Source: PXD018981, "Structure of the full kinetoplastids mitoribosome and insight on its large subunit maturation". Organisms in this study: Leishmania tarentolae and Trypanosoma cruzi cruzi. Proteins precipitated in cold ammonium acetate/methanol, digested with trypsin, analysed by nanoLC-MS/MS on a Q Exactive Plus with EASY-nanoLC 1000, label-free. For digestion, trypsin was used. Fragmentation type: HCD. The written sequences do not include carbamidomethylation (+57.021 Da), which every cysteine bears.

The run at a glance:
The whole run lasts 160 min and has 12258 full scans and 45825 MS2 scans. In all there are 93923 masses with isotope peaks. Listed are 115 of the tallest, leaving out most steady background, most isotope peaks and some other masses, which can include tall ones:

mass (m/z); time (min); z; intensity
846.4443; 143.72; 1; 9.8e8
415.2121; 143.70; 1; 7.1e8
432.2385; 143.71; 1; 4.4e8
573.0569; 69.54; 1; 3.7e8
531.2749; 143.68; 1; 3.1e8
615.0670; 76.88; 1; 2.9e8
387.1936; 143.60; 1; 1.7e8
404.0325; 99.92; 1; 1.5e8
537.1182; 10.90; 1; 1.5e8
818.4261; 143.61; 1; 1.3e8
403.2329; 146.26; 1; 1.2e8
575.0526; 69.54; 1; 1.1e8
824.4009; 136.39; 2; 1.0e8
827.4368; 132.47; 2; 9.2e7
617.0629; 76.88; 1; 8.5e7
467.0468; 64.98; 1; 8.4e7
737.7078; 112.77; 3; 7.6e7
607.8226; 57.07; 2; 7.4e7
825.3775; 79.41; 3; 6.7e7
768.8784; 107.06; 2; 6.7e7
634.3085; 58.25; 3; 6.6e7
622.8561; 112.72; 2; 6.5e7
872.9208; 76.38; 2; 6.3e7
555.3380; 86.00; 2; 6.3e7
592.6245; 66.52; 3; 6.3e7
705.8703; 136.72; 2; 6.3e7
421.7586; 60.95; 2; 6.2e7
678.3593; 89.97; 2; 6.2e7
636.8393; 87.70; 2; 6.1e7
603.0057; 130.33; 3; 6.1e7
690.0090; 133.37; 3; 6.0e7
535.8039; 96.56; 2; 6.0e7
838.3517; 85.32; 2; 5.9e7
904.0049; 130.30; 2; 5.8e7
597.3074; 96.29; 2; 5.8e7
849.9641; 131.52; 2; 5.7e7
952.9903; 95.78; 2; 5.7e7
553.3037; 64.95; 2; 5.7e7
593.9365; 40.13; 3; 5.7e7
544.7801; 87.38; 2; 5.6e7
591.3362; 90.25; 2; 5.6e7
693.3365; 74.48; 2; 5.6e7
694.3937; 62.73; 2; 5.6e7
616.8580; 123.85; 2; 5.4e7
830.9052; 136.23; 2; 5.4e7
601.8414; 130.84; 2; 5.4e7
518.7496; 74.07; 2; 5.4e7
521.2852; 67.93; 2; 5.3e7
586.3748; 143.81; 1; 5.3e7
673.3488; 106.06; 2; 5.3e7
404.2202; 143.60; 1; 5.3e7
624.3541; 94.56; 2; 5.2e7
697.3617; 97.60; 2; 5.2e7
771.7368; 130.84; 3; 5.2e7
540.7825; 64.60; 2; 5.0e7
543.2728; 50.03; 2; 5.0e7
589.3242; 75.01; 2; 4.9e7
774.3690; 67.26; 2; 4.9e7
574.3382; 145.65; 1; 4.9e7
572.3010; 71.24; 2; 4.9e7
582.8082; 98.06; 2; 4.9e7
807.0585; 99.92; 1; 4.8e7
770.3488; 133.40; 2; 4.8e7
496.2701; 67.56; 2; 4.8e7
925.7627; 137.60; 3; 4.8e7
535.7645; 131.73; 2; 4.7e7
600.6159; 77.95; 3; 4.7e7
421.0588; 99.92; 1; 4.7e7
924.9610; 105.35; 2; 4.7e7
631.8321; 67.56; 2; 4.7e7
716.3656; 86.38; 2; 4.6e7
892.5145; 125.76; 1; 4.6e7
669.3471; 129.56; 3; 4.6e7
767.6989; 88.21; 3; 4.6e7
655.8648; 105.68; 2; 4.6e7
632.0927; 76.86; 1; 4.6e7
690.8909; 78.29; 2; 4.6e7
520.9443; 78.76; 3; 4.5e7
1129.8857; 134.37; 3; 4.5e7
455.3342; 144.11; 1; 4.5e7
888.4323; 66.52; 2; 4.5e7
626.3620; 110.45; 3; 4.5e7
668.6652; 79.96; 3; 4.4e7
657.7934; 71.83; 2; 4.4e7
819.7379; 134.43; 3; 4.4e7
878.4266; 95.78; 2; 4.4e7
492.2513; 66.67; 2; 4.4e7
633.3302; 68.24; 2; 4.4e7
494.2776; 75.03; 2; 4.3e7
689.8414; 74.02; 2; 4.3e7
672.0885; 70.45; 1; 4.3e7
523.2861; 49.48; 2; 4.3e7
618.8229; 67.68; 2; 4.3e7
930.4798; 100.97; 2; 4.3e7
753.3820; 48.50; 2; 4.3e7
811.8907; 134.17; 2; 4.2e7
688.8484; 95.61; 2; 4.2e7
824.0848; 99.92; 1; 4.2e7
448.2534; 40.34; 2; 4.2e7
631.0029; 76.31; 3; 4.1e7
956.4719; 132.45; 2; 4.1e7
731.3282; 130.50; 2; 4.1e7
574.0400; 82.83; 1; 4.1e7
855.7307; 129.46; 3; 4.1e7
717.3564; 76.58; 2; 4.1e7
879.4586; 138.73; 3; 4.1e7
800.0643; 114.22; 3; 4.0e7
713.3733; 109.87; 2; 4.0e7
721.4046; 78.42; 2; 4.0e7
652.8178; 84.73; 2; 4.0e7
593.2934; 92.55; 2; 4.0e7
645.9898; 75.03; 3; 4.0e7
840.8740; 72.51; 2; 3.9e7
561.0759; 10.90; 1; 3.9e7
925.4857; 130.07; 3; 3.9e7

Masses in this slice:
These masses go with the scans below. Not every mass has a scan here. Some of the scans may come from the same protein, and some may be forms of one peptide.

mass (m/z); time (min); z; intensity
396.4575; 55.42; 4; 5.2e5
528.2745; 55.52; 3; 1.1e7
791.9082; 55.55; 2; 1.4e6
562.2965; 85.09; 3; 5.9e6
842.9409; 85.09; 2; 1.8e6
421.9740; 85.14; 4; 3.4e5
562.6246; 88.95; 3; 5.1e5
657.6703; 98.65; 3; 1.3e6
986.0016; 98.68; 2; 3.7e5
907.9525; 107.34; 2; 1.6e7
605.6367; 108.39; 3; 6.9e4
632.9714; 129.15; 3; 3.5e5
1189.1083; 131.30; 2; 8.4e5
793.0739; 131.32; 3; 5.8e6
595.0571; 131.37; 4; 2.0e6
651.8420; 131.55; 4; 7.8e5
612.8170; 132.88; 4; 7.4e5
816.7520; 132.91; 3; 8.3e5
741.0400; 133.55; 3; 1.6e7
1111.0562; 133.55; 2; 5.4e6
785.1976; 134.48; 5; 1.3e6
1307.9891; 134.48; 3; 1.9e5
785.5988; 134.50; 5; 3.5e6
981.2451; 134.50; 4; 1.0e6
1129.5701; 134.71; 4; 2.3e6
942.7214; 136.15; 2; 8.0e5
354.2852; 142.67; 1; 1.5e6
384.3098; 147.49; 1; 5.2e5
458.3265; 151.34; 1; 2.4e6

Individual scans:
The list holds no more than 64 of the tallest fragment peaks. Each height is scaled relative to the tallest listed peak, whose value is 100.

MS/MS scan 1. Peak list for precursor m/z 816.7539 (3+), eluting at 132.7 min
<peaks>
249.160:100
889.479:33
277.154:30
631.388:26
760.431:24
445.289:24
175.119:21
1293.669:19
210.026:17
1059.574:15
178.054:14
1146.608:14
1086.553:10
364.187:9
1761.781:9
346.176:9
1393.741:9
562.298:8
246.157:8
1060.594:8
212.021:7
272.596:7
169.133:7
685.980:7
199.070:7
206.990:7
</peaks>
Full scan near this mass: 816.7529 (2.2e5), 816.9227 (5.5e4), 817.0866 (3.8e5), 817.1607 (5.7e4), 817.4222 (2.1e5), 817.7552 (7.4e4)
Assignments: 175.119 [y1], 246.157 [y2], 249.160 [a2], 277.154 [b2], 346.176 [b3-H2O], 364.187 [b3], 445.289 [y4], 562.298 [int PLHDV], 631.388 [y6], 760.431 [y7], 889.479 [y8], 1059.574 [y10], 1086.553 [y20(2+)], 1146.608 [y11], 1293.669 [y12]
Candidate: LYSETPLHDVFSGLEESVAKAR
Chance of being right: 99%
Alternative assignments: none in contention

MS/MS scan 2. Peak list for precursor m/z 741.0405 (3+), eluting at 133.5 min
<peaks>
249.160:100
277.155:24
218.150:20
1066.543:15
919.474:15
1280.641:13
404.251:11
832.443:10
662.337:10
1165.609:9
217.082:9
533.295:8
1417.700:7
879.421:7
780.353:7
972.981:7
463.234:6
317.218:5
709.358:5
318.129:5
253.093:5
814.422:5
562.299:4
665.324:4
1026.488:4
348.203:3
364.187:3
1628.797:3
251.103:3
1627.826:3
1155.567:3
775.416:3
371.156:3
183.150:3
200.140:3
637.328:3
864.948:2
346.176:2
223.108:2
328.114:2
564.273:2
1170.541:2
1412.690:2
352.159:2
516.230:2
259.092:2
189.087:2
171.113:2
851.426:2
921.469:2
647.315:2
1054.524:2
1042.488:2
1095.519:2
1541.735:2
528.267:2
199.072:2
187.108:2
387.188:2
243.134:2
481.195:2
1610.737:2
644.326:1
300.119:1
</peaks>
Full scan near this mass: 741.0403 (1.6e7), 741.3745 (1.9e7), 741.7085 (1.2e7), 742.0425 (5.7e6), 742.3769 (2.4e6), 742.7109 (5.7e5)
Relative to scan 1, this peptide measures about 227.14 Da lighter. The peaks in common include scan 1's b2 and b3. Moved by the same mass: that scan's y4 to 218.150 (y2 here), y6 to 404.251 (y4 here), y7 to 533.295 (y5 here), y8 to 662.337 (y6 here), y10 to 832.443 (y8 here).
Assignments: 171.113 [int GL], 187.108 [int SV], 189.087 [int SE-CO], 199.072 [int SE-H2O], 200.140 [y2-H2O], 217.082 [int SE], 218.150 [y2], 223.108 [int YS-CO], 243.134 [int LE], 249.160 [a2], 251.103 [int YS], 253.093 [int HD], 259.092 [int EE], 277.155 [b2], 300.119 [int SET-H2O], 317.218 [y3], 318.129 [int SET], 346.176 [b3-H2O], 348.203 [int PLH], 352.159 [int HDV], 364.187 [b3], 387.188 [int SGLE], 404.251 [y4], 463.234 [int PLHD], 481.195 [int YSET], 533.295 [y5], 562.299 [int PLHDV], 644.326 [y6-H2O], 662.337 [y6], 709.358 [y13(2+)], 775.416 [y7], 814.422 [y15(2+)], 832.443 [y8], 864.948 [y16(2+)], 919.474 [y9], 972.981 [y18(2+)], 1066.543 [y10], 1155.567 [b10], 1165.609 [y11], 1280.641 [y12], 1417.700 [y13], 1627.826 [y15]
Candidate: LYSETPLHDVFSGLEESVAK
Chance of being right: 99%
Alternative assignments: none in contention

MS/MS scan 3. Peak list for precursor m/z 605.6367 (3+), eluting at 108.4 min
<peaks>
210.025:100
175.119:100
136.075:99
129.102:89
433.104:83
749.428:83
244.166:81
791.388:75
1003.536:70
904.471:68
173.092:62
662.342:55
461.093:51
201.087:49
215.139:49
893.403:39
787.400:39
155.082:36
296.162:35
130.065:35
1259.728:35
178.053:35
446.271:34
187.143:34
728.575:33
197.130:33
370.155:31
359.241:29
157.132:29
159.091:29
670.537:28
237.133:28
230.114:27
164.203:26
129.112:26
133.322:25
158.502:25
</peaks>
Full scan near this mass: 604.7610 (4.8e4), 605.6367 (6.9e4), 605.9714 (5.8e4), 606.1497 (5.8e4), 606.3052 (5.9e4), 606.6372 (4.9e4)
Assignments: 129.112 [R immonium], 173.092 [a2], 175.119 [y1], 201.087 [b2], 296.162 [b3-H2O], 359.241 [y3], 370.155 [int TMH], 446.271 [y4], 662.342 [y6], 791.388 [y7], 893.403 [b8-H2O], 904.471 [y8], 1003.536 [y9]
Candidate: EALETMHVLESESLAR
Chance of being right: 99%
Alternative assignments: none in contention

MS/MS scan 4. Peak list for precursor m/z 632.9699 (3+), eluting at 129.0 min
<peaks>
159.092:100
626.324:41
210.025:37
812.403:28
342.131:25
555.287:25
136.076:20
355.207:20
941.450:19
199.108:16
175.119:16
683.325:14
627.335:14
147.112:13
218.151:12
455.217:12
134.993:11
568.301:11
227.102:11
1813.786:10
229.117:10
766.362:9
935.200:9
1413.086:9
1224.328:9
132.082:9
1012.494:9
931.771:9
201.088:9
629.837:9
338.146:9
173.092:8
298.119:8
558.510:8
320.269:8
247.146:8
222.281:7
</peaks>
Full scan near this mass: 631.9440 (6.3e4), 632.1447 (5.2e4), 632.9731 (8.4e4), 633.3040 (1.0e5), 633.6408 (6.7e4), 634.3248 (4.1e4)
Assignments: 147.112 [y1], 159.092 [W immonium], 173.092 [int TA], 199.108 [a2], 201.088 [int AE], 218.151 [y2], 227.102 [b2], 229.117 [int DL], 338.146 [int AEH], 342.131 [b3], 355.207 [y3], 455.217 [b4], 555.287 [y5], 568.301 [b5], 626.324 [y6], 683.325 [b6], 766.362 [b7-H2O], 812.403 [y7], 941.450 [y8], 1012.494 [y9]
Candidate: PEDLLDTTAEWAAEHAK
Chance of being right: 99%
Alternative assignments: none in contention

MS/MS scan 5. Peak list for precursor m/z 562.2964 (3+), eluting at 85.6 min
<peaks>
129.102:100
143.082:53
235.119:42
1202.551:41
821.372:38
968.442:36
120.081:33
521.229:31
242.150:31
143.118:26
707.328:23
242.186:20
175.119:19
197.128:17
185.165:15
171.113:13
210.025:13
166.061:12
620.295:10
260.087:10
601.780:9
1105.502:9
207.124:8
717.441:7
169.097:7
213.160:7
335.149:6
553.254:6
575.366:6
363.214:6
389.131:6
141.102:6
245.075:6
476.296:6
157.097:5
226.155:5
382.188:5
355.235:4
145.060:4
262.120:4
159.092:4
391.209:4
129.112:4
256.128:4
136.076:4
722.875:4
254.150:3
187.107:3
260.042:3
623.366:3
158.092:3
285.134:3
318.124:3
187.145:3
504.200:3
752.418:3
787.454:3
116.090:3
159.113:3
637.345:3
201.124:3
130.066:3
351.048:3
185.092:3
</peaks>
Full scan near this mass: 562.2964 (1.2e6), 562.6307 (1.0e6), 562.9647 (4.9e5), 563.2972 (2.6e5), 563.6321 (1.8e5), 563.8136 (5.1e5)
Assignments: 120.081 [F immonium], 129.112 [R immonium], 143.082 [b2], 143.118 [int AV-CO], 158.092 [y1-NH3], 159.092 [W immonium], 159.113 [int SV-CO], 169.097 [int SV-H2O], 171.113 [int AV], 175.119 [y1], 185.165 [int VL-CO], 187.107 [int SV], 207.124 [int PH-CO], 213.160 [int VL], 226.155 [int KP], 235.119 [int PH], 242.150 [b3], 242.186 [int LK], 262.120 [int FN], 285.134 [int HF], 318.124 [y2-NH3], 335.149 [y2], 355.235 [b4], 363.214 [int KPH], 382.188 [int PHF], 476.296 [int LKPH], 504.200 [y3-NH3], 521.229 [y3], 553.254 [y8(2+)], 601.780 [y9(2+)], 620.295 [y4], 707.328 [y5], 717.441 [b7], 821.372 [y6], 968.442 [y7], 1105.502 [y8], 1202.551 [y9]
Candidate: AAVLKPHFNSVWCR
Chance of being right: 99%
Alternative assignments: none in contention

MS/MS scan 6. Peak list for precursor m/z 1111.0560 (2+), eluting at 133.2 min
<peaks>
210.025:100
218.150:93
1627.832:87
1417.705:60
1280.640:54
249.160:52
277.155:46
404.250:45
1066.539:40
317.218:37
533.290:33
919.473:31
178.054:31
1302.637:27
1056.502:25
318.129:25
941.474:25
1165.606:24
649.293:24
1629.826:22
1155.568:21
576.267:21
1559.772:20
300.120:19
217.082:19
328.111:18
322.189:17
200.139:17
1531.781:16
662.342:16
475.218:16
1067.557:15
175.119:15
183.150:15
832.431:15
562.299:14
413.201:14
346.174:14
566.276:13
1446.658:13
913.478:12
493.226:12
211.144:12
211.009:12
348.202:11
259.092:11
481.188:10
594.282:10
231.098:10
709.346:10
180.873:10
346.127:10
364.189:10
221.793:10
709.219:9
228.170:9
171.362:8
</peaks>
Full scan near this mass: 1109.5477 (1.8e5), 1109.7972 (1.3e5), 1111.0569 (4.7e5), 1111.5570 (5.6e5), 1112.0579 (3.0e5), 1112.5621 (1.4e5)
The same neutral mass as scan 2, in a different charge state and at about the same time. Recurring here: scan 2's y8, y9, y10, y11, y12, y13, y13(2+) and y15.
Assignments: 183.150 [int PL-CO], 200.139 [y2-H2O], 211.144 [int PL], 217.082 [int SE], 218.150 [y2], 231.098 [int ET], 249.160 [a2], 259.092 [int EE], 277.155 [b2], 300.120 [int SET-H2O], 317.218 [y3], 318.129 [int SET], 328.111 [int EES-H2O], 346.127 [int EES], 346.174 [b3-H2O], 348.202 [int PLH], 364.189 [b3], 404.250 [y4], 475.218 [b4-H2O], 493.226 [b4], 533.290 [y5], 562.299 [int PLHDV], 576.267 [b5-H2O], 594.282 [b5], 662.342 [y6], 709.346 [y13(2+)], 832.431 [y8], 913.478 [a8], 919.473 [y9], 941.474 [b8], 1056.502 [b9], 1066.539 [y10], 1155.568 [b10], 1165.606 [y11], 1280.640 [y12], 1302.637 [b11], 1417.705 [y13], 1531.781 [a14], 1559.772 [b14], 1627.832 [y15]
Candidate: LYSETPLHDVFSGLEESVAK
Chance of being right: 99%
Alternative assignments: none in contention

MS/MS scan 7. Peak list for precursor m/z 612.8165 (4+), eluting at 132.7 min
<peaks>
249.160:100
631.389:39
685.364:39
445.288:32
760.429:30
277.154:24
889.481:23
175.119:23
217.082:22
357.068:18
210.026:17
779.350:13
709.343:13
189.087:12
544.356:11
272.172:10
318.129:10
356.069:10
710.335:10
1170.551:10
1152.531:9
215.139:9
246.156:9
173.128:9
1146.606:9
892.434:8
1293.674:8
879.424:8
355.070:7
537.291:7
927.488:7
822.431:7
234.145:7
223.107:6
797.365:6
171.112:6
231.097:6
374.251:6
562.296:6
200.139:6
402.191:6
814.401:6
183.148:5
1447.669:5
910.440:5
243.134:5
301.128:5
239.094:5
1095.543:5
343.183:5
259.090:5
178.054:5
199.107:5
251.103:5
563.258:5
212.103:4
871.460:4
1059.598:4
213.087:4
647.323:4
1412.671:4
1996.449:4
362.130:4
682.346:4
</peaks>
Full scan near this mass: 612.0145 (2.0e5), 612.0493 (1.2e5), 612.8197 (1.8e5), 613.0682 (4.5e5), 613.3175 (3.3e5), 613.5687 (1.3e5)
The same neutral mass as scan 1, in a different charge state and at about the same time. Recurring here: that scan's y1, y2, y4, y6, y7, y8, y11 and y12.
Assignments: 171.112 [int GL], 175.119 [y1], 189.087 [int SE-CO], 199.107 [int TP], 200.139 [int AK], 213.087 [int ET-H2O], 215.139 [int LE-CO], 217.082 [int SE], 223.107 [int YS-CO], 231.097 [int ET], 243.134 [int LE], 246.156 [y2], 249.160 [a2], 251.103 [int YS], 259.090 [int EE], 277.154 [b2], 318.129 [int SET], 374.251 [y3], 445.288 [y4], 544.356 [y5], 562.296 [int PLHDV], 631.389 [y6], 760.429 [y7], 814.401 [y15-NH3(2+)], 871.460 [y8-H2O], 889.481 [y8], 1146.606 [y11], 1293.674 [y12]
Candidate: LYSETPLHDVFSGLEESVAKAR
Chance of being right: 99%
Alternative assignments: none in contention
Another precursor seems to contribute: HYYVFSILEPNIEGR (3+), giving 301.128 [b2], 563.258 [b4], 685.364 [y6], 797.365 [b6], 910.440 [b7], 927.488 [y8]

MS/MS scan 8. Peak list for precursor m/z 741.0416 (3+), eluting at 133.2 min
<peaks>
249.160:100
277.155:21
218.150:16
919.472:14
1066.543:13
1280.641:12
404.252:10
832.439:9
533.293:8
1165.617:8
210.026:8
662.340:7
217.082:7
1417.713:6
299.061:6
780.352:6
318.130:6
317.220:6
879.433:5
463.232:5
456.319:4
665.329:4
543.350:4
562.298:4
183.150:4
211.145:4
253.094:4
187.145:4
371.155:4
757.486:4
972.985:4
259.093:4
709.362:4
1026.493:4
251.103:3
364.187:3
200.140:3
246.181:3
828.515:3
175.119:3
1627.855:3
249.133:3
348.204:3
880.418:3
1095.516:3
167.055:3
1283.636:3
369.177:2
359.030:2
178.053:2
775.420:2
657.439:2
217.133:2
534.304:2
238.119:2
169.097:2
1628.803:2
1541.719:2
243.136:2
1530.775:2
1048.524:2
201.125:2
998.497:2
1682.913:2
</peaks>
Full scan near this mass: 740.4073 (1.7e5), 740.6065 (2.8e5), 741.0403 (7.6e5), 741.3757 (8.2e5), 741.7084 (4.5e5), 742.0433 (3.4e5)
Same precursor as scan 2 and at about the same time. Shared peaks include scan 2's y9, y10, y11, y12, y13, y13(2+), y15 and y18(2+).
Assignments: 183.150 [int PL-CO], 200.140 [y2-H2O], 201.125 [y2-NH3], 211.145 [int PL], 217.082 [int SE], 218.150 [y2], 243.136 [int LE], 249.160 [a2], 251.103 [int YS], 253.094 [int HD], 259.093 [int EE], 277.155 [b2], 317.220 [y3], 318.130 [int SET], 348.204 [int PLH], 364.187 [b3], 404.252 [y4], 463.232 [int PLHD], 533.293 [y5], 562.298 [int PLHDV], 662.340 [y6], 709.362 [y13(2+)], 775.420 [y7], 832.439 [y8], 919.472 [y9], 972.985 [y18(2+)], 1048.524 [y10-H2O], 1066.543 [y10], 1165.617 [y11], 1280.641 [y12], 1417.713 [y13], 1530.775 [y14], 1627.855 [y15]
Candidate: LYSETPLHDVFSGLEESVAK
Chance of being right: 99%
Alternative assignments: none in contention
Another precursor seems to contribute: APAELKGASTHLDQGIVATEQHLVPSAFATLSPIVK (5+), giving 169.097 [b2], 246.181 [y2], 369.177 [b4], 456.319 [y4], 543.350 [y5], 757.486 [y7], 828.515 [y8]

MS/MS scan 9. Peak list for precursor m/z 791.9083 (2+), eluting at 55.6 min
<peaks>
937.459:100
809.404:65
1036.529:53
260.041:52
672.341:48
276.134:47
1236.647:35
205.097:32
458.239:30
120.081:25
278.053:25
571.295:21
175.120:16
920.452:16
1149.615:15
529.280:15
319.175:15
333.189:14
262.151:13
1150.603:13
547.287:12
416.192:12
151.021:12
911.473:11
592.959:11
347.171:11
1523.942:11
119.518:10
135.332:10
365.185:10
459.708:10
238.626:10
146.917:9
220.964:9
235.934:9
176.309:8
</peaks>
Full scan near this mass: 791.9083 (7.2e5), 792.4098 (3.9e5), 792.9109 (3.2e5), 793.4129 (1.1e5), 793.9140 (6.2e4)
Assignments: 120.081 [F immonium], 175.120 [y1], 205.097 [b2], 262.151 [y2], 276.134 [b3], 319.175 [a4], 333.189 [y3], 347.171 [b4], 416.192 [b5-H2O], 529.280 [b6-H2O], 547.287 [b6], 571.295 [y5], 672.341 [y6], 809.404 [y7], 911.473 [b9], 937.459 [y8], 1036.529 [y9], 1149.615 [y10], 1236.647 [y11]
Candidate: FGAASLVQHTHTASR
Chance of being right: 99%
Alternative assignments: none in contention

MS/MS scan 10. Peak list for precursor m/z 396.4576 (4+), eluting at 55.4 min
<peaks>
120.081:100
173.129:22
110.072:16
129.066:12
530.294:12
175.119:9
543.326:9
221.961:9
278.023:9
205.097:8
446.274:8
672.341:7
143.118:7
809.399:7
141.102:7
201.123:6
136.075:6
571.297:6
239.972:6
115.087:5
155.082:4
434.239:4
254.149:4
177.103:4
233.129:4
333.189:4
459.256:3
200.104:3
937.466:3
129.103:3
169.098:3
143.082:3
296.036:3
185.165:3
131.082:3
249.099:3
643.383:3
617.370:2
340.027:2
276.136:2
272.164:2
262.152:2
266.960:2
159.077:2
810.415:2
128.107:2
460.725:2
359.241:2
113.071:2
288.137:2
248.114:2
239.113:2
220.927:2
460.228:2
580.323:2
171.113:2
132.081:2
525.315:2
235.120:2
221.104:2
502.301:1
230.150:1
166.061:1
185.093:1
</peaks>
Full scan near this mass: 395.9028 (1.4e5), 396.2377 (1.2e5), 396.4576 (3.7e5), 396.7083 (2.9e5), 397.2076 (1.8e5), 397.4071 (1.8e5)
Same neutral mass as scan 9, in a different charge state and at about the same time. Shared peaks include scan 9's b3, y1, y2, y3, y5, y6, y7 and y8.
Assignments: 110.072 [H immonium], 115.087 [int AA-CO], 120.081 [F immonium], 129.066 [int GA], 131.082 [int AS-CO], 143.082 [int AA], 159.077 [int AS], 173.129 [int SL-CO], 175.119 [y1], 177.103 [a2], 200.104 [int GAA], 201.123 [int SL], 205.097 [b2], 221.104 [int HT-H2O], 239.113 [int HT], 262.152 [y2], 276.136 [b3], 333.189 [y3], 434.239 [y4], 460.228 [y8-H2O(2+)], 460.725 [y8-NH3(2+)], 571.297 [y5], 672.341 [y6], 809.399 [y7], 937.466 [y8]
Candidate: FGAASLVQHTHTASR
Chance of being right: 99%
Alternative assignments: none in contention

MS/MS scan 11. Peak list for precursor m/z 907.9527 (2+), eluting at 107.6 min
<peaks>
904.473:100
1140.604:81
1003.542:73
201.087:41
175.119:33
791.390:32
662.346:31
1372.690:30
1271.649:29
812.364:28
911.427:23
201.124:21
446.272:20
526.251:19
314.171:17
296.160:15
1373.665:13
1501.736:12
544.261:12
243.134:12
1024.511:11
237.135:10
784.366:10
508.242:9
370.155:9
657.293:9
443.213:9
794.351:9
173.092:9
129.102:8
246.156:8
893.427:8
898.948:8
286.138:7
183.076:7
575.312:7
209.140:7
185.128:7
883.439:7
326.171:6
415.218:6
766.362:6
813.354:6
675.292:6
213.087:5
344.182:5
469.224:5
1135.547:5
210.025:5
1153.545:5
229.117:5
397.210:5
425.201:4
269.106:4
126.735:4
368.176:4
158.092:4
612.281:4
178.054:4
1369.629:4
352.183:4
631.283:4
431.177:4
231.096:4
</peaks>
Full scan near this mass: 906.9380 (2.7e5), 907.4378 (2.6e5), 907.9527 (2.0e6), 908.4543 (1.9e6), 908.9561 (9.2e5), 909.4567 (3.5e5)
Same neutral mass as scan 3, at another charge. Recurring here: scan 3's b2, y1, y4, y6, y7, y8 and y9.
Assignments: 158.092 [y1-NH3], 173.092 [a2], 175.119 [y1], 183.076 [b2-H2O], 185.128 [int AL], 201.087 [b2], 201.124 [int SL], 209.140 [int HV-CO], 213.087 [int ET-H2O], 231.096 [int ET], 237.135 [int HV], 243.134 [int LE], 246.156 [y2], 269.106 [int MH], 296.160 [b3-H2O], 314.171 [b3], 326.171 [int LET-H2O], 344.182 [int LET], 368.176 [int MHV], 370.155 [int TMH], 415.218 [a4], 425.201 [b4-H2O], 443.213 [b4], 446.272 [y4], 469.224 [int TMHV], 526.251 [b5-H2O], 544.261 [b5], 575.312 [y5], 657.293 [b6-H2O], 662.346 [y6], 784.366 [a7], 791.390 [y7], 794.351 [b7-H2O], 812.364 [b7], 883.439 [a8], 893.427 [b8-H2O], 898.948 [precursor-H2O(2+)], 904.473 [y8], 911.427 [b8], 1003.542 [y9], 1024.511 [b9], 1135.547 [b10-H2O], 1140.604 [y10], 1153.545 [b10], 1271.649 [y11], 1369.629 [b12], 1372.690 [y12], 1501.736 [y13]
Candidate: EALETMHVLESESLAR
Chance of being right: 99%
Alternative assignments: none in contention

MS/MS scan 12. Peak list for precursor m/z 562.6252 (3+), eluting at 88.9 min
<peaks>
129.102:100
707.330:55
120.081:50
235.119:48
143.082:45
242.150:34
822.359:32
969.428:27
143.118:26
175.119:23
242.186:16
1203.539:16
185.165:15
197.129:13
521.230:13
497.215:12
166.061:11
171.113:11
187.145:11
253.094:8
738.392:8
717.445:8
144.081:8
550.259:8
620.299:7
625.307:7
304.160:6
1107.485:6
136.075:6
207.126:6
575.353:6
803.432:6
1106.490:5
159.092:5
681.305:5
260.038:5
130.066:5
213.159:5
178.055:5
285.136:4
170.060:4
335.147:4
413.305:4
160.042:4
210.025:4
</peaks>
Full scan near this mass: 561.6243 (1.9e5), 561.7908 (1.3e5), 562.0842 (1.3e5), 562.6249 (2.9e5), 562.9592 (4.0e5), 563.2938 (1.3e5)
Compared with scan 5, this peptide measures about 0.99 Da heavier. The peaks in common include that scan's b2, b3, b7, y1, y2, y3, y4 and y5. Moved by the same mass: that scan's y6 to 822.359, y7 to 969.428, y8 to 1106.490, y9 to 1203.539.
Assignments: 120.081 [F immonium], 143.082 [b2], 143.118 [int AV-CO], 159.092 [W immonium], 171.113 [int AV], 175.119 [y1], 185.165 [int VL-CO], 207.126 [int PH-CO], 213.159 [int VL], 235.119 [int PH], 242.150 [b3], 242.186 [int LK], 285.136 [int HF], 335.147 [y2], 497.215 [int PHFN[Deamidated]], 521.230 [y3], 620.299 [y4], 707.330 [y5], 717.445 [b7], 822.359 [y6], 969.428 [y7], 1106.490 [y8], 1107.485 [y8 iso1], 1203.539 [y9]
Candidate: AAVLKPHFN[Deamidated]SVWCR
Chance of being right: 99%
Alternative assignments: none in contention

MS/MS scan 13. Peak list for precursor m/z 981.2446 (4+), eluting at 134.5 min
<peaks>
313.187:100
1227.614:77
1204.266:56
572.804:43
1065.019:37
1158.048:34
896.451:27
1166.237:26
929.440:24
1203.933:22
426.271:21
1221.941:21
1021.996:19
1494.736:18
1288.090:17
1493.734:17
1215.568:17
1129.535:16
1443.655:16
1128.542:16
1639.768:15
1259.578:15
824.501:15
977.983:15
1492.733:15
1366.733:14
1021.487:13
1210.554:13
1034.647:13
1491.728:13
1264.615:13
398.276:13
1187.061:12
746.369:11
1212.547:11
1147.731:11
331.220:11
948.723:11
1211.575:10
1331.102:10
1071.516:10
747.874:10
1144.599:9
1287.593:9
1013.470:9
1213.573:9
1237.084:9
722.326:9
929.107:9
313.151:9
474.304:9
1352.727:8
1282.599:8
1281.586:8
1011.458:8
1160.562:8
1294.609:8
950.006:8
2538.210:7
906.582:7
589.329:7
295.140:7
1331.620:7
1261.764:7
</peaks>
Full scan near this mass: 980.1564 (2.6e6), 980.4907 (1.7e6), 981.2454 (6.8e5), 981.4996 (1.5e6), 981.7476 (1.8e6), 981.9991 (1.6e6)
Assignments: 313.187 [b3], 331.220 [y2], 398.276 [a4], 426.271 [b4], 572.804 [y8(2+)], 824.501 [b7], 896.451 [y14(2+)], 977.983 [y15(2+)], 1021.487 [y16(2+)], 1021.996 [y16(2+) iso1], 1034.647 [b9], 1065.019 [y17(2+)], 1128.542 [y29(3+)], 1129.535 [y18(2+)], 1144.599 [y8], 1147.731 [b10], 1158.048 [y19(2+)], 1166.237 [y30(3+)], 1203.933 [y31(3+)], 1204.266 [y31(3+) iso1], 1215.568 [y20(2+)], 1227.614 [y32(3+)], 1261.764 [b11], 1287.593 [y22(2+)], 1288.090 [y22(2+) iso1], 1331.102 [y23(2+)]
Candidate: IQAILERPLLNSGSDGESSYGFSLQDFWLHTERR
Chance of being right: 99%
Alternative assignments: none in contention

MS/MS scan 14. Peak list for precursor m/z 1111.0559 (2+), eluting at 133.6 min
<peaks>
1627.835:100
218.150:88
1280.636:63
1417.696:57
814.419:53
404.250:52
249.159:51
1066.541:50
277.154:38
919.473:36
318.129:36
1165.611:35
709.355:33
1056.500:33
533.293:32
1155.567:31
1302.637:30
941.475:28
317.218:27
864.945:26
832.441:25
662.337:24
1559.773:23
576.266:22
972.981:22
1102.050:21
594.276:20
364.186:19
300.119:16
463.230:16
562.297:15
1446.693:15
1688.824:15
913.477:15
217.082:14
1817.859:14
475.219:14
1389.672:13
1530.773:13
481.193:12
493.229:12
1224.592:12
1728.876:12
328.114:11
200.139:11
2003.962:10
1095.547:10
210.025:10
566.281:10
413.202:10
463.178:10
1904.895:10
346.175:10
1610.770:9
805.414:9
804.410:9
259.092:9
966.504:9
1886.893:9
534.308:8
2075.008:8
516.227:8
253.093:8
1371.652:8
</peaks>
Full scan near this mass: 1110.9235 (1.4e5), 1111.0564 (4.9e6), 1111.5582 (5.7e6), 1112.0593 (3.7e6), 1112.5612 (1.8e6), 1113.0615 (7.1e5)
The same precursor as scan 6 and at about the same time. Recurring here: that scan's y8, y9, y10, y11, y12, y13, y13(2+) and y15.
Assignments: 200.139 [y2-H2O], 217.082 [int SE], 218.150 [y2], 249.159 [a2], 253.093 [int HD], 259.092 [int EE], 277.154 [b2], 300.119 [int SET-H2O], 317.218 [y3], 318.129 [int SET], 346.175 [b3-H2O], 364.186 [b3], 404.250 [y4], 463.230 [int PLHD], 475.219 [b4-H2O], 481.193 [int YSET], 493.229 [b4], 533.293 [y5], 562.297 [int PLHDV], 566.281 [a5], 576.266 [b5-H2O], 594.276 [b5], 662.337 [y6], 709.355 [y13(2+)], 804.410 [b7], 805.414 [y15-H2O(2+)], 814.419 [y15(2+)], 832.441 [y8], 864.945 [y16(2+)], 913.477 [a8], 919.473 [y9], 941.475 [b8], 972.981 [y18(2+)], 1056.500 [b9], 1066.541 [y10], 1102.050 [precursor-H2O(2+)], 1155.567 [b10], 1165.611 [y11], 1280.636 [y12], 1302.637 [b11], 1371.652 [b12-H2O], 1389.672 [b12], 1417.696 [y13], 1446.693 [b13], 1530.773 [y14], 1559.773 [b14], 1627.835 [y15], 1688.824 [b15], 1728.876 [y16], 1817.859 [b16], 1886.893 [b17-H2O], 1904.895 [b17], 2003.962 [b18], 2075.008 [b19]
Candidate: LYSETPLHDVFSGLEESVAK
Chance of being right: 99%
Alternative assignments: none in contention

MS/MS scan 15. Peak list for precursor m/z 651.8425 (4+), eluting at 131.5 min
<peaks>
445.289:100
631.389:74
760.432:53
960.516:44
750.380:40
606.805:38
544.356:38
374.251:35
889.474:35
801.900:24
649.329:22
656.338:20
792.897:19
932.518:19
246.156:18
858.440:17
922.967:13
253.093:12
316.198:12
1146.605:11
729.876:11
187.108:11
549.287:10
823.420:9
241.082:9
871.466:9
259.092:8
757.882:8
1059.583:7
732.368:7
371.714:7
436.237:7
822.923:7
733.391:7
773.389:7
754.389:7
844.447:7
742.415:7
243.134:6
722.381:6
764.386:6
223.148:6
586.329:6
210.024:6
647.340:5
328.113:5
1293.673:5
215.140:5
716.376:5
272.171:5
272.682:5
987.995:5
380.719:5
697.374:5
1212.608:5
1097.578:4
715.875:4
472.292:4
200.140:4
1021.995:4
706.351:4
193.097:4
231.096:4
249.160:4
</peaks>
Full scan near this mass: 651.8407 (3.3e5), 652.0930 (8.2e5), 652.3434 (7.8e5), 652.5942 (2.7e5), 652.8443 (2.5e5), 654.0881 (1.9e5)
Relative to scan 1, this peptide measures about 156.10 Da heavier. Recurring here: that scan's y2, y4, y6, y7, y8, y10, y11 and y12.
Assignments: 187.108 [int SV], 200.140 [int AK], 215.140 [int LE-CO], 223.148 [y4(2+)], 231.096 [int ET], 241.082 [int EE-H2O], 243.134 [int LE], 246.156 [y2], 253.093 [int HD], 259.092 [int EE], 272.682 [y5(2+)], 316.198 [y6(2+)], 371.714 [y7-H2O(2+)], 374.251 [y3], 380.719 [y7(2+)], 436.237 [y8-H2O(2+)], 445.289 [y4], 544.356 [y5], 549.287 [b9(2+)], 606.805 [b10(2+)], 631.389 [y6], 647.340 [y12(2+)], 649.329 [b5], 656.338 [b11(2+)], 722.381 [a6], 729.876 [b12(2+)], 732.368 [b6-H2O], 742.415 [y7-H2O], 750.380 [b6], 754.389 [y14(2+)], 760.432 [y7], 764.386 [b13-H2O(2+)], 773.389 [b13(2+)], 792.897 [b14-H2O(2+)], 801.900 [b14(2+)], 822.923 [y15(2+)], 823.420 [y15(2+) iso1], 858.440 [b15(2+)], 871.466 [y8-H2O], 889.474 [y8], 922.967 [b16(2+)], 932.518 [a8], 960.516 [b8], 1021.995 [b18-H2O(2+)], 1059.583 [y10], 1097.578 [b9], 1146.605 [y11], 1212.608 [b10], 1293.673 [y12]
Candidate: RLYSETPLHDVFSGLEESVAKAR
Chance of being right: 99%
Alternative assignments: none in contention

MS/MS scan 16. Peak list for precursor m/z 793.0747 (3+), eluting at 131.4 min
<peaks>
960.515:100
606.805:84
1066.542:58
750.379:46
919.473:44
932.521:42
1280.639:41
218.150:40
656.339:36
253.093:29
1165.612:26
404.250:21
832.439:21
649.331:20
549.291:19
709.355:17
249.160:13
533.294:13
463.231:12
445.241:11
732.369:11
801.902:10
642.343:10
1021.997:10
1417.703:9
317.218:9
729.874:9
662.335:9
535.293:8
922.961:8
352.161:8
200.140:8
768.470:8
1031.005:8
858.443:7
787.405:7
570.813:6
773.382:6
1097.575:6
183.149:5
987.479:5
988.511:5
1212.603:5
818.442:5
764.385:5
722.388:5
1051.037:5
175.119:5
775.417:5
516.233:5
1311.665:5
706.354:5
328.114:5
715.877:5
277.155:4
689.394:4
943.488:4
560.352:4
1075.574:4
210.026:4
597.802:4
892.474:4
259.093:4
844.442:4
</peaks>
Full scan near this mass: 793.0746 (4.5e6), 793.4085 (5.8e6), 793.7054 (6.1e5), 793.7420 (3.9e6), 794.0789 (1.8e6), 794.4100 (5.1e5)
Compared with scan 8, this peptide measures about 156.10 Da heavier. The peaks in common include that scan's y7, y8, y9, y10, y11, y12, y13 and y13(2+).
Assignments: 200.140 [y2-H2O], 218.150 [y2], 249.160 [int LY-CO], 253.093 [int HD], 259.093 [int EE], 277.155 [int LY], 317.218 [y3], 352.161 [int HDV], 404.250 [y4], 463.231 [int PLHD], 533.294 [y5], 549.291 [b9(2+)], 597.802 [b10-H2O(2+)], 606.805 [b10(2+)], 649.331 [b5], 656.339 [b11(2+)], 662.335 [y6], 709.355 [y13(2+)], 722.388 [a6], 729.874 [b12(2+)], 732.369 [b6-H2O], 750.379 [b6], 764.385 [b13-H2O(2+)], 773.382 [b13(2+)], 775.417 [y7], 787.405 [precursor-NH3(3+)], 801.902 [b14(2+)], 832.439 [y8], 858.443 [b15(2+)], 919.473 [y9], 922.961 [b16(2+)], 932.521 [a8], 943.488 [b8-NH3], 960.515 [b8], 987.479 [b17(2+)], 1021.997 [b18-H2O(2+)], 1031.005 [b18(2+)], 1066.542 [y10], 1097.575 [b9], 1165.612 [y11], 1212.603 [b10], 1280.639 [y12], 1311.665 [b11], 1417.703 [y13]
Candidate: RLYSETPLHDVFSGLEESVAK
Chance of being right: 99%
Alternative assignments: none in contention

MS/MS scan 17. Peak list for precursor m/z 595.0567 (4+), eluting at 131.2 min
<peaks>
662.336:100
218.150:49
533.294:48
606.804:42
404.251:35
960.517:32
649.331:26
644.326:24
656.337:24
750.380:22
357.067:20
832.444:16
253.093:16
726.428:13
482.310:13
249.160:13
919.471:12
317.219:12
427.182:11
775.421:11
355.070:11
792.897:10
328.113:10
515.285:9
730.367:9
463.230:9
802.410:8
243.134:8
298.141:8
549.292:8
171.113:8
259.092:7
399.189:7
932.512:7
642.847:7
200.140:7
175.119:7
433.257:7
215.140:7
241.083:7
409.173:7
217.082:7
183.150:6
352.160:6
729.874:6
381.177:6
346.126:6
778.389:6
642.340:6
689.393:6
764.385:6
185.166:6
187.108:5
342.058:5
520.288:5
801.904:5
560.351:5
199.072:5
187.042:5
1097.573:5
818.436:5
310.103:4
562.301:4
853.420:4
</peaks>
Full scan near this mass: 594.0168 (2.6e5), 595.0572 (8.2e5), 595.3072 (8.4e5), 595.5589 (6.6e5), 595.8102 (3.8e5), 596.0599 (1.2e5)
The same neutral mass as scan 16, at another charge and at about the same time. Recurring here: scan 16's y2, y3, y4, y5, y6, y7, y8 and y9.
Assignments: 171.113 [int GL], 187.108 [int SV], 199.072 [int SE-H2O], 200.140 [y2-H2O], 215.140 [int LE-CO], 217.082 [int SE], 218.150 [y2], 241.083 [int EE-H2O], 243.134 [int LE], 253.093 [int HD], 259.092 [int EE], 317.219 [y3], 328.113 [int EES-H2O], 346.126 [int EES], 352.160 [int HDV], 404.251 [y4], 433.257 [b3], 463.230 [int PLHD], 515.285 [y5-H2O], 520.288 [b4], 533.294 [y5], 549.292 [b9(2+)], 562.301 [int PLHDV], 606.804 [b10(2+)], 644.326 [y6-H2O], 649.331 [b5], 656.337 [b11(2+)], 662.336 [y6], 729.874 [b12(2+)], 750.380 [b6], 764.385 [b13-H2O(2+)], 775.421 [y7], 792.897 [b14-H2O(2+)], 801.904 [b14(2+)], 802.410 [b14(2+) iso1], 832.444 [y8], 919.471 [y9], 960.517 [b8], 1097.573 [b9]
Candidate: RLYSETPLHDVFSGLEESVAK
Chance of being right: 99%
Alternative assignments: none in contention

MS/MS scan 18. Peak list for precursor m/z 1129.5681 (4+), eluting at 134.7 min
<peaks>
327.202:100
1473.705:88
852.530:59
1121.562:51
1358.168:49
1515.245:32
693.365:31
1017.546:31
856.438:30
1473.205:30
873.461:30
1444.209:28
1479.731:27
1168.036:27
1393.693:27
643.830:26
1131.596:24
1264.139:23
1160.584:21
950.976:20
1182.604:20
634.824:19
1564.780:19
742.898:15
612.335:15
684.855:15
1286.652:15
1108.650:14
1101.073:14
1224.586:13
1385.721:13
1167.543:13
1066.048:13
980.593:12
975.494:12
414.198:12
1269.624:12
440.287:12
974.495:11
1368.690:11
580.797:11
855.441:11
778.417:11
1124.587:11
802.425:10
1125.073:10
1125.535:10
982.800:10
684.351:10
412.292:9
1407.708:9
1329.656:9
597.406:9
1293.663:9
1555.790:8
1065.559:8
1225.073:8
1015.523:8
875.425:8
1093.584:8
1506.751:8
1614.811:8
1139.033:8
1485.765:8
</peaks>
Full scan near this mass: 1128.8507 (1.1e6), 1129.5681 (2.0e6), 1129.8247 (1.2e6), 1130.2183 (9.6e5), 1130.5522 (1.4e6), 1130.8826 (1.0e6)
Assignments: 327.202 [int QVV], 414.198 [int PSTQ], 440.287 [int TKPL], 580.797 [y9(2+)], 612.335 [int PSTQVV], 634.824 [b11-H2O(2+)], 643.830 [b11(2+)], 684.855 [b12-NH3(2+)], 693.365 [b12(2+)], 742.898 [b13(2+)], 778.417 [b14(2+)], 802.425 [b6], 856.438 [b7-NH3], 873.461 [b7], 950.976 [y16(2+)], 1065.559 [y18(2+)], 1101.073 [y19(2+)], 1160.584 [y9], 1182.604 [y20(2+)], 1264.139 [y21(2+)], 1269.624 [b11-NH3], 1286.652 [b11], 1329.656 [y22(2+)], 1358.168 [y23(2+)], 1368.690 [b12-NH3], 1385.721 [b12], 1393.693 [y24(2+)], 1444.209 [y25(2+)], 1479.731 [y26(2+)], 1515.245 [y27(2+)], 1564.780 [y28(2+)]
Candidate: QLLFHYAPSTQVVAATAGMYYATKPLSSQLDYASPYTFRR picked at isotope +2
Chance of being right: 90%
Alternative assignments: none in contention

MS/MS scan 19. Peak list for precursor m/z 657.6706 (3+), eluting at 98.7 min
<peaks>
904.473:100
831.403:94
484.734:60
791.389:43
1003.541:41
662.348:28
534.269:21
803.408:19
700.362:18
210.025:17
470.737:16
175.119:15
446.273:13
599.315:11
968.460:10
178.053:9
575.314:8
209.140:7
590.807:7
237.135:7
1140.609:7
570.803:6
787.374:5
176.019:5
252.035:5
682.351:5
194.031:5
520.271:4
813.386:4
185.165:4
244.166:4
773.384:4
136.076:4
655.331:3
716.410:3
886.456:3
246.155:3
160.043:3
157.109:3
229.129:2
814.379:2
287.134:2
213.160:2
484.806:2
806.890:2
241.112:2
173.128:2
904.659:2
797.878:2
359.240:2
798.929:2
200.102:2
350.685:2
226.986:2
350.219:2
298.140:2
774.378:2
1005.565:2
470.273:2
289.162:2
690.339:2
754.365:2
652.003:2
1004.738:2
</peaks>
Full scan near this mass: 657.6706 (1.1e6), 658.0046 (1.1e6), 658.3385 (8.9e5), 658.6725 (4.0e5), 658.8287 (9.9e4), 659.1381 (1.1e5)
Relative to scan 11, the neutral mass is about 156.10 Da heavier. The peaks in common include that scan's y2, y4, y5, y6, y7, y8, y9 and y10. Moved by the same mass: scan 11's b3 to 470.273 (b4 here), b4 to 599.315 (b5 here), b5 to 700.362 (b6 here), b7 to 968.460 (b8 here).
Assignments: 157.109 [y1-H2O], 175.119 [y1], 185.165 [int VL-CO], 209.140 [int HV-CO], 213.160 [int VL], 229.129 [y2-NH3], 237.135 [int HV], 246.155 [y2], 350.219 [int HVL], 350.685 [b6(2+)], 359.240 [y3], 446.273 [y4], 470.273 [b4], 484.734 [b8(2+)], 534.269 [b9(2+)], 570.803 [y10(2+)], 575.314 [y5], 590.807 [b10(2+)], 599.315 [b5], 655.331 [b11(2+)], 662.348 [y6], 682.351 [b6-H2O], 690.339 [b12-NH3(2+)], 700.362 [b6], 754.365 [b13-H2O(2+)], 773.384 [y7-H2O], 791.389 [y7], 797.878 [b14-H2O(2+)], 803.408 [a7], 806.890 [b14(2+)], 813.386 [b7-H2O], 814.379 [b7-NH3], 831.403 [b7], 886.456 [y8-H2O], 904.473 [y8], 968.460 [b8], 1003.541 [y9], 1140.609 [y10]
Candidate: REALETMHVLESESLAR
Chance of being right: 99%
Alternative assignments: none in contention

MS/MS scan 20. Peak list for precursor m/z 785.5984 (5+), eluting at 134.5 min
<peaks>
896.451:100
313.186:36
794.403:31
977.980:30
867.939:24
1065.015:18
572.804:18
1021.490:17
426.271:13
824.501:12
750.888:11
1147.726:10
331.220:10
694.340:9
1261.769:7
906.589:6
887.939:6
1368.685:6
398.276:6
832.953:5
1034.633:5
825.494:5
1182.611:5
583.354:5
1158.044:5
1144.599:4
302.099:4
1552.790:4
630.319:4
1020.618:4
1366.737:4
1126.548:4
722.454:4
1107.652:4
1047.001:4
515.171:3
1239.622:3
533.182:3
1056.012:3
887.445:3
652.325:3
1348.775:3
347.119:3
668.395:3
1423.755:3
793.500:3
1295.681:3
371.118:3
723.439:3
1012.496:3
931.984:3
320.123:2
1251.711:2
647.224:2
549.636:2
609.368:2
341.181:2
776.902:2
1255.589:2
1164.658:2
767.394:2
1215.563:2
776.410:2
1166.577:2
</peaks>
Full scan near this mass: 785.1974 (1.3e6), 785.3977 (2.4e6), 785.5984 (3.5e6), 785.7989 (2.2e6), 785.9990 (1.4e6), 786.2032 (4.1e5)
Assignments: 302.099 [int DGE], 313.186 [b3], 331.220 [y2], 341.181 [y5-NH3(2+)], 347.119 [int SGSD], 398.276 [a4], 426.271 [b4], 572.804 [y8(2+)], 630.319 [y9(2+)], 652.325 [y15(3+)], 668.395 [b6], 694.340 [y10(2+)], 750.888 [y11(2+)], 794.403 [y12(2+)], 824.501 [b7], 832.953 [b16(2+)], 867.939 [y13(2+)], 887.445 [y14-H2O(2+)], 887.939 [y14-NH3(2+)], 896.451 [y14(2+)], 931.984 [b18-H2O(2+)], 977.980 [y15(2+)], 1012.496 [y16-H2O(2+)], 1021.490 [y16(2+)], 1034.633 [b9], 1056.012 [y17-H2O(2+)], 1065.015 [y17(2+)], 1144.599 [y8], 1147.726 [b10], 1158.044 [y19(2+)], 1215.563 [y20(2+)], 1261.769 [b11]
Candidate: IQAILERPLLNSGSDGESSYGFSLQDFWLHTERR picked at isotope +2
Chance of being right: 99%
Alternative assignments: none in contention

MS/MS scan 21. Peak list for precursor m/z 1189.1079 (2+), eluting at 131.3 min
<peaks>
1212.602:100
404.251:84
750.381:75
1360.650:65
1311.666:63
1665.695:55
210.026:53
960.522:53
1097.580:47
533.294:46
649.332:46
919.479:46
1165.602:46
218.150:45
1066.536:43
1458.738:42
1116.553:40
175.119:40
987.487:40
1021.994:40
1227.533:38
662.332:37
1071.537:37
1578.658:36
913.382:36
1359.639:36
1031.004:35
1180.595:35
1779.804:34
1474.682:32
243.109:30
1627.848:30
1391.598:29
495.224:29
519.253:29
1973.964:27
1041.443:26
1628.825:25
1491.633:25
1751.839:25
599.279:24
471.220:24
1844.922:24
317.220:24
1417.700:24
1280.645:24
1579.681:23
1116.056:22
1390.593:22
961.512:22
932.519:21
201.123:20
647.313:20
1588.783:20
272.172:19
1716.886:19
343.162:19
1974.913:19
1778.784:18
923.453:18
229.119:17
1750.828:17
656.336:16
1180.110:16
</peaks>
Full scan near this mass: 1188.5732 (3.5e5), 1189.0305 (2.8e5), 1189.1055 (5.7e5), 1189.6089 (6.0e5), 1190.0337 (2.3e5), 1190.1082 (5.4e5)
Same neutral mass as scan 16, in a different charge state and at about the same time. Shared peaks include that scan's y4, y5, y6, y9, y10, y11, y12 and y13.
Assignments: 201.123 [y2-NH3], 218.150 [y2], 317.220 [y3], 404.251 [y4], 533.294 [y5], 649.332 [b5], 656.336 [b11(2+)], 662.332 [y6], 750.381 [b6], 919.479 [y9], 932.519 [a8], 960.522 [b8], 987.487 [b17(2+)], 1021.994 [b18-H2O(2+)], 1031.004 [b18(2+)], 1066.536 [y10], 1071.537 [b19-H2O(2+)], 1097.580 [b9], 1116.056 [b20(2+)], 1116.553 [b20(2+) iso1], 1165.602 [y11], 1180.110 [precursor-H2O(2+)], 1180.595 [precursor-NH3(2+)], 1212.602 [b10], 1280.645 [y12], 1311.666 [b11], 1417.700 [y13], 1458.738 [b12], 1627.848 [y15], 1844.922 [b16], 1973.964 [b17]
Candidate: RLYSETPLHDVFSGLEESVAK
Chance of being right: 99%
Alternative assignments: none in contention

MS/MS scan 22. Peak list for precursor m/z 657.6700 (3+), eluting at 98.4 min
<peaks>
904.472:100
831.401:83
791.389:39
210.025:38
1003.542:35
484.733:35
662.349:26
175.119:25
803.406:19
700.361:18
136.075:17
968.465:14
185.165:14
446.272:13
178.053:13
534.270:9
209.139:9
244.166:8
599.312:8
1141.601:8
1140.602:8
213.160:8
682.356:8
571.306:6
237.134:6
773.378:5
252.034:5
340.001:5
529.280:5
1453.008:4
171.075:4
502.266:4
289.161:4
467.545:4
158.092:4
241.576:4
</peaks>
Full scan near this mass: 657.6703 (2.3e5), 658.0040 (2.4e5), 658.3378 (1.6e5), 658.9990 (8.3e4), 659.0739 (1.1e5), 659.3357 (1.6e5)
The same precursor as scan 19 and at about the same time. The peaks in common include scan 19's b9(2+), y1, y4, y6, y7, y8, y9 and y10.
Assignments: 158.092 [y1-NH3], 175.119 [y1], 185.165 [int VL-CO], 209.139 [int HV-CO], 213.160 [int VL], 237.134 [int HV], 446.272 [y4], 484.733 [b8(2+)], 534.270 [b9(2+)], 599.312 [b5], 662.349 [y6], 682.356 [b6-H2O], 700.361 [b6], 773.378 [y7-H2O], 791.389 [y7], 803.406 [a7], 831.401 [b7], 904.472 [y8], 968.465 [b8], 1003.542 [y9], 1140.602 [y10], 1141.601 [y10 iso1]
Candidate: REALETMHVLESESLAR
Chance of being right: 99%
Alternative assignments: none in contention

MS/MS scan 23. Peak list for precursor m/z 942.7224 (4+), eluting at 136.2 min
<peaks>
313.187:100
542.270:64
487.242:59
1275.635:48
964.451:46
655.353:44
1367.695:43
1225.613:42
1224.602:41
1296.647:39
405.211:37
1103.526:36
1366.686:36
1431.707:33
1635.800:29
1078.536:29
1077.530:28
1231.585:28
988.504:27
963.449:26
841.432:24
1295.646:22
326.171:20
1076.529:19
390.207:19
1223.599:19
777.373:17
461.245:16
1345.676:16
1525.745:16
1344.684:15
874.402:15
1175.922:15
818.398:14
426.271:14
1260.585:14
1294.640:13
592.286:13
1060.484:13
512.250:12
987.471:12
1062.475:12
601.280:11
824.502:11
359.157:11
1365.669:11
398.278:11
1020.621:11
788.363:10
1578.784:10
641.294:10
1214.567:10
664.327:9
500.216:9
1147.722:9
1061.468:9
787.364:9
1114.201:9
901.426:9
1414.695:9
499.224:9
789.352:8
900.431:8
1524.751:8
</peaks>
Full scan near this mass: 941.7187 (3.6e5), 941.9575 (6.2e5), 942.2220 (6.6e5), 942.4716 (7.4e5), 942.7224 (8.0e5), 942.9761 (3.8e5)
Assignments: 313.187 [b3], 398.278 [a4], 405.211 [y3], 426.271 [b4], 542.270 [y4], 655.353 [y5], 664.327 [y10-NH3(2+)], 818.398 [y13(2+)], 824.502 [b7], 841.432 [y6], 988.504 [y7], 1103.526 [y8], 1114.201 [y29(3+)], 1147.722 [b10], 1214.567 [y9-NH3], 1231.585 [y9], 1344.684 [y10], 1345.676 [y10 iso1], 1414.695 [y11-NH3], 1431.707 [y11], 1578.784 [y12], 1635.800 [y13]
Candidate: IQAILERPLLNSGSDGESSYGFSLQDFWLHTER picked at isotope +2
Chance of being right: 90%
Alternative assignments: none in contention

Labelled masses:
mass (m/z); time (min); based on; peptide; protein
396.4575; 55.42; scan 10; FGAASLVQHTHTASR; Uncharacterized protein (A0A640KGX4)
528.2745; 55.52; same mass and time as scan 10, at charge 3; FGAASLVQHTHTASR; Uncharacterized protein (A0A640KGX4)
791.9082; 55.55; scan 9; FGAASLVQHTHTASR; Uncharacterized protein (A0A640KGX4)
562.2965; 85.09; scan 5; AAVLKPHFNSVWCR; Uncharacterized protein (A0A640KGX4)
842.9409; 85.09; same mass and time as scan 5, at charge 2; AAVLKPHFNSVWCR; Uncharacterized protein (A0A640KGX4)
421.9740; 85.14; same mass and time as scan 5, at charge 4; AAVLKPHFNSVWCR; Uncharacterized protein (A0A640KGX4)
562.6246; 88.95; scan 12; AAVLKPHFN[Deamidated]SVWCR; Uncharacterized protein (A0A640KGX4)
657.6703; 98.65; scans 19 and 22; REALETMHVLESESLAR; Uncharacterized protein (A0A640KGX4)
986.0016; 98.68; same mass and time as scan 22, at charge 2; REALETMHVLESESLAR; Uncharacterized protein (A0A640KGX4)
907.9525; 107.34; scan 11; EALETMHVLESESLAR; Uncharacterized protein (A0A640KGX4)
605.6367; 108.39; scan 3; EALETMHVLESESLAR; Uncharacterized protein (A0A640KGX4)
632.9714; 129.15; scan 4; PEDLLDTTAEWAAEHAK; Uncharacterized protein (A0A640KGX4)
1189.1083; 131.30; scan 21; RLYSETPLHDVFSGLEESVAK; Uncharacterized protein (A0A640KGX4)
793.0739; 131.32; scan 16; RLYSETPLHDVFSGLEESVAK; Uncharacterized protein (A0A640KGX4)
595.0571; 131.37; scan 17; RLYSETPLHDVFSGLEESVAK; Uncharacterized protein (A0A640KGX4)
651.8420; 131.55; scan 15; RLYSETPLHDVFSGLEESVAKAR; Uncharacterized protein (A0A640KGX4)
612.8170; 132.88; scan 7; LYSETPLHDVFSGLEESVAKAR; Uncharacterized protein (A0A640KGX4)
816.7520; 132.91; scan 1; LYSETPLHDVFSGLEESVAKAR; Uncharacterized protein (A0A640KGX4)
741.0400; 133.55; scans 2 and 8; LYSETPLHDVFSGLEESVAK; Uncharacterized protein (A0A640KGX4)
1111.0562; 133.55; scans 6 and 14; LYSETPLHDVFSGLEESVAK; Uncharacterized protein (A0A640KGX4)
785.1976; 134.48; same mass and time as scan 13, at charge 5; IQAILERPLLNSGSDGESSYGFSLQDFWLHTERR; Uncharacterized protein (A0A640KGX4)
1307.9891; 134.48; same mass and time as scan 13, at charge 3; IQAILERPLLNSGSDGESSYGFSLQDFWLHTERR; Uncharacterized protein (A0A640KGX4)
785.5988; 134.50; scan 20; IQAILERPLLNSGSDGESSYGFSLQDFWLHTERR picked at isotope +2; Uncharacterized protein (A0A640KGX4)
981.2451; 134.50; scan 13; IQAILERPLLNSGSDGESSYGFSLQDFWLHTERR; Uncharacterized protein (A0A640KGX4)
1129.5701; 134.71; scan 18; QLLFHYAPSTQVVAATAGMYYATKPLSSQLDYASPYTFRR picked at isotope +2; Uncharacterized protein (A0A640KGX4)
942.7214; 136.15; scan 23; IQAILERPLLNSGSDGESSYGFSLQDFWLHTER picked at isotope +2; Uncharacterized protein (A0A640KGX4)
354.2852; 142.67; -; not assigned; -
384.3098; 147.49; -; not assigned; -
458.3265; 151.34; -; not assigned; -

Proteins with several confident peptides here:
- Scans 1, 2, 3, 4, 5, 6, 7, 8, 9, 10, 11, 12, 13, 14, 15, 16, 17, 18, 19, 20, 21, 22 and 23: 12 peptides of Uncharacterized protein (LtaPh_2209500, A0A640KGX4). These scans cover residues 366-432, 440-462, 467-480 and 486-540 of its 1214 residues.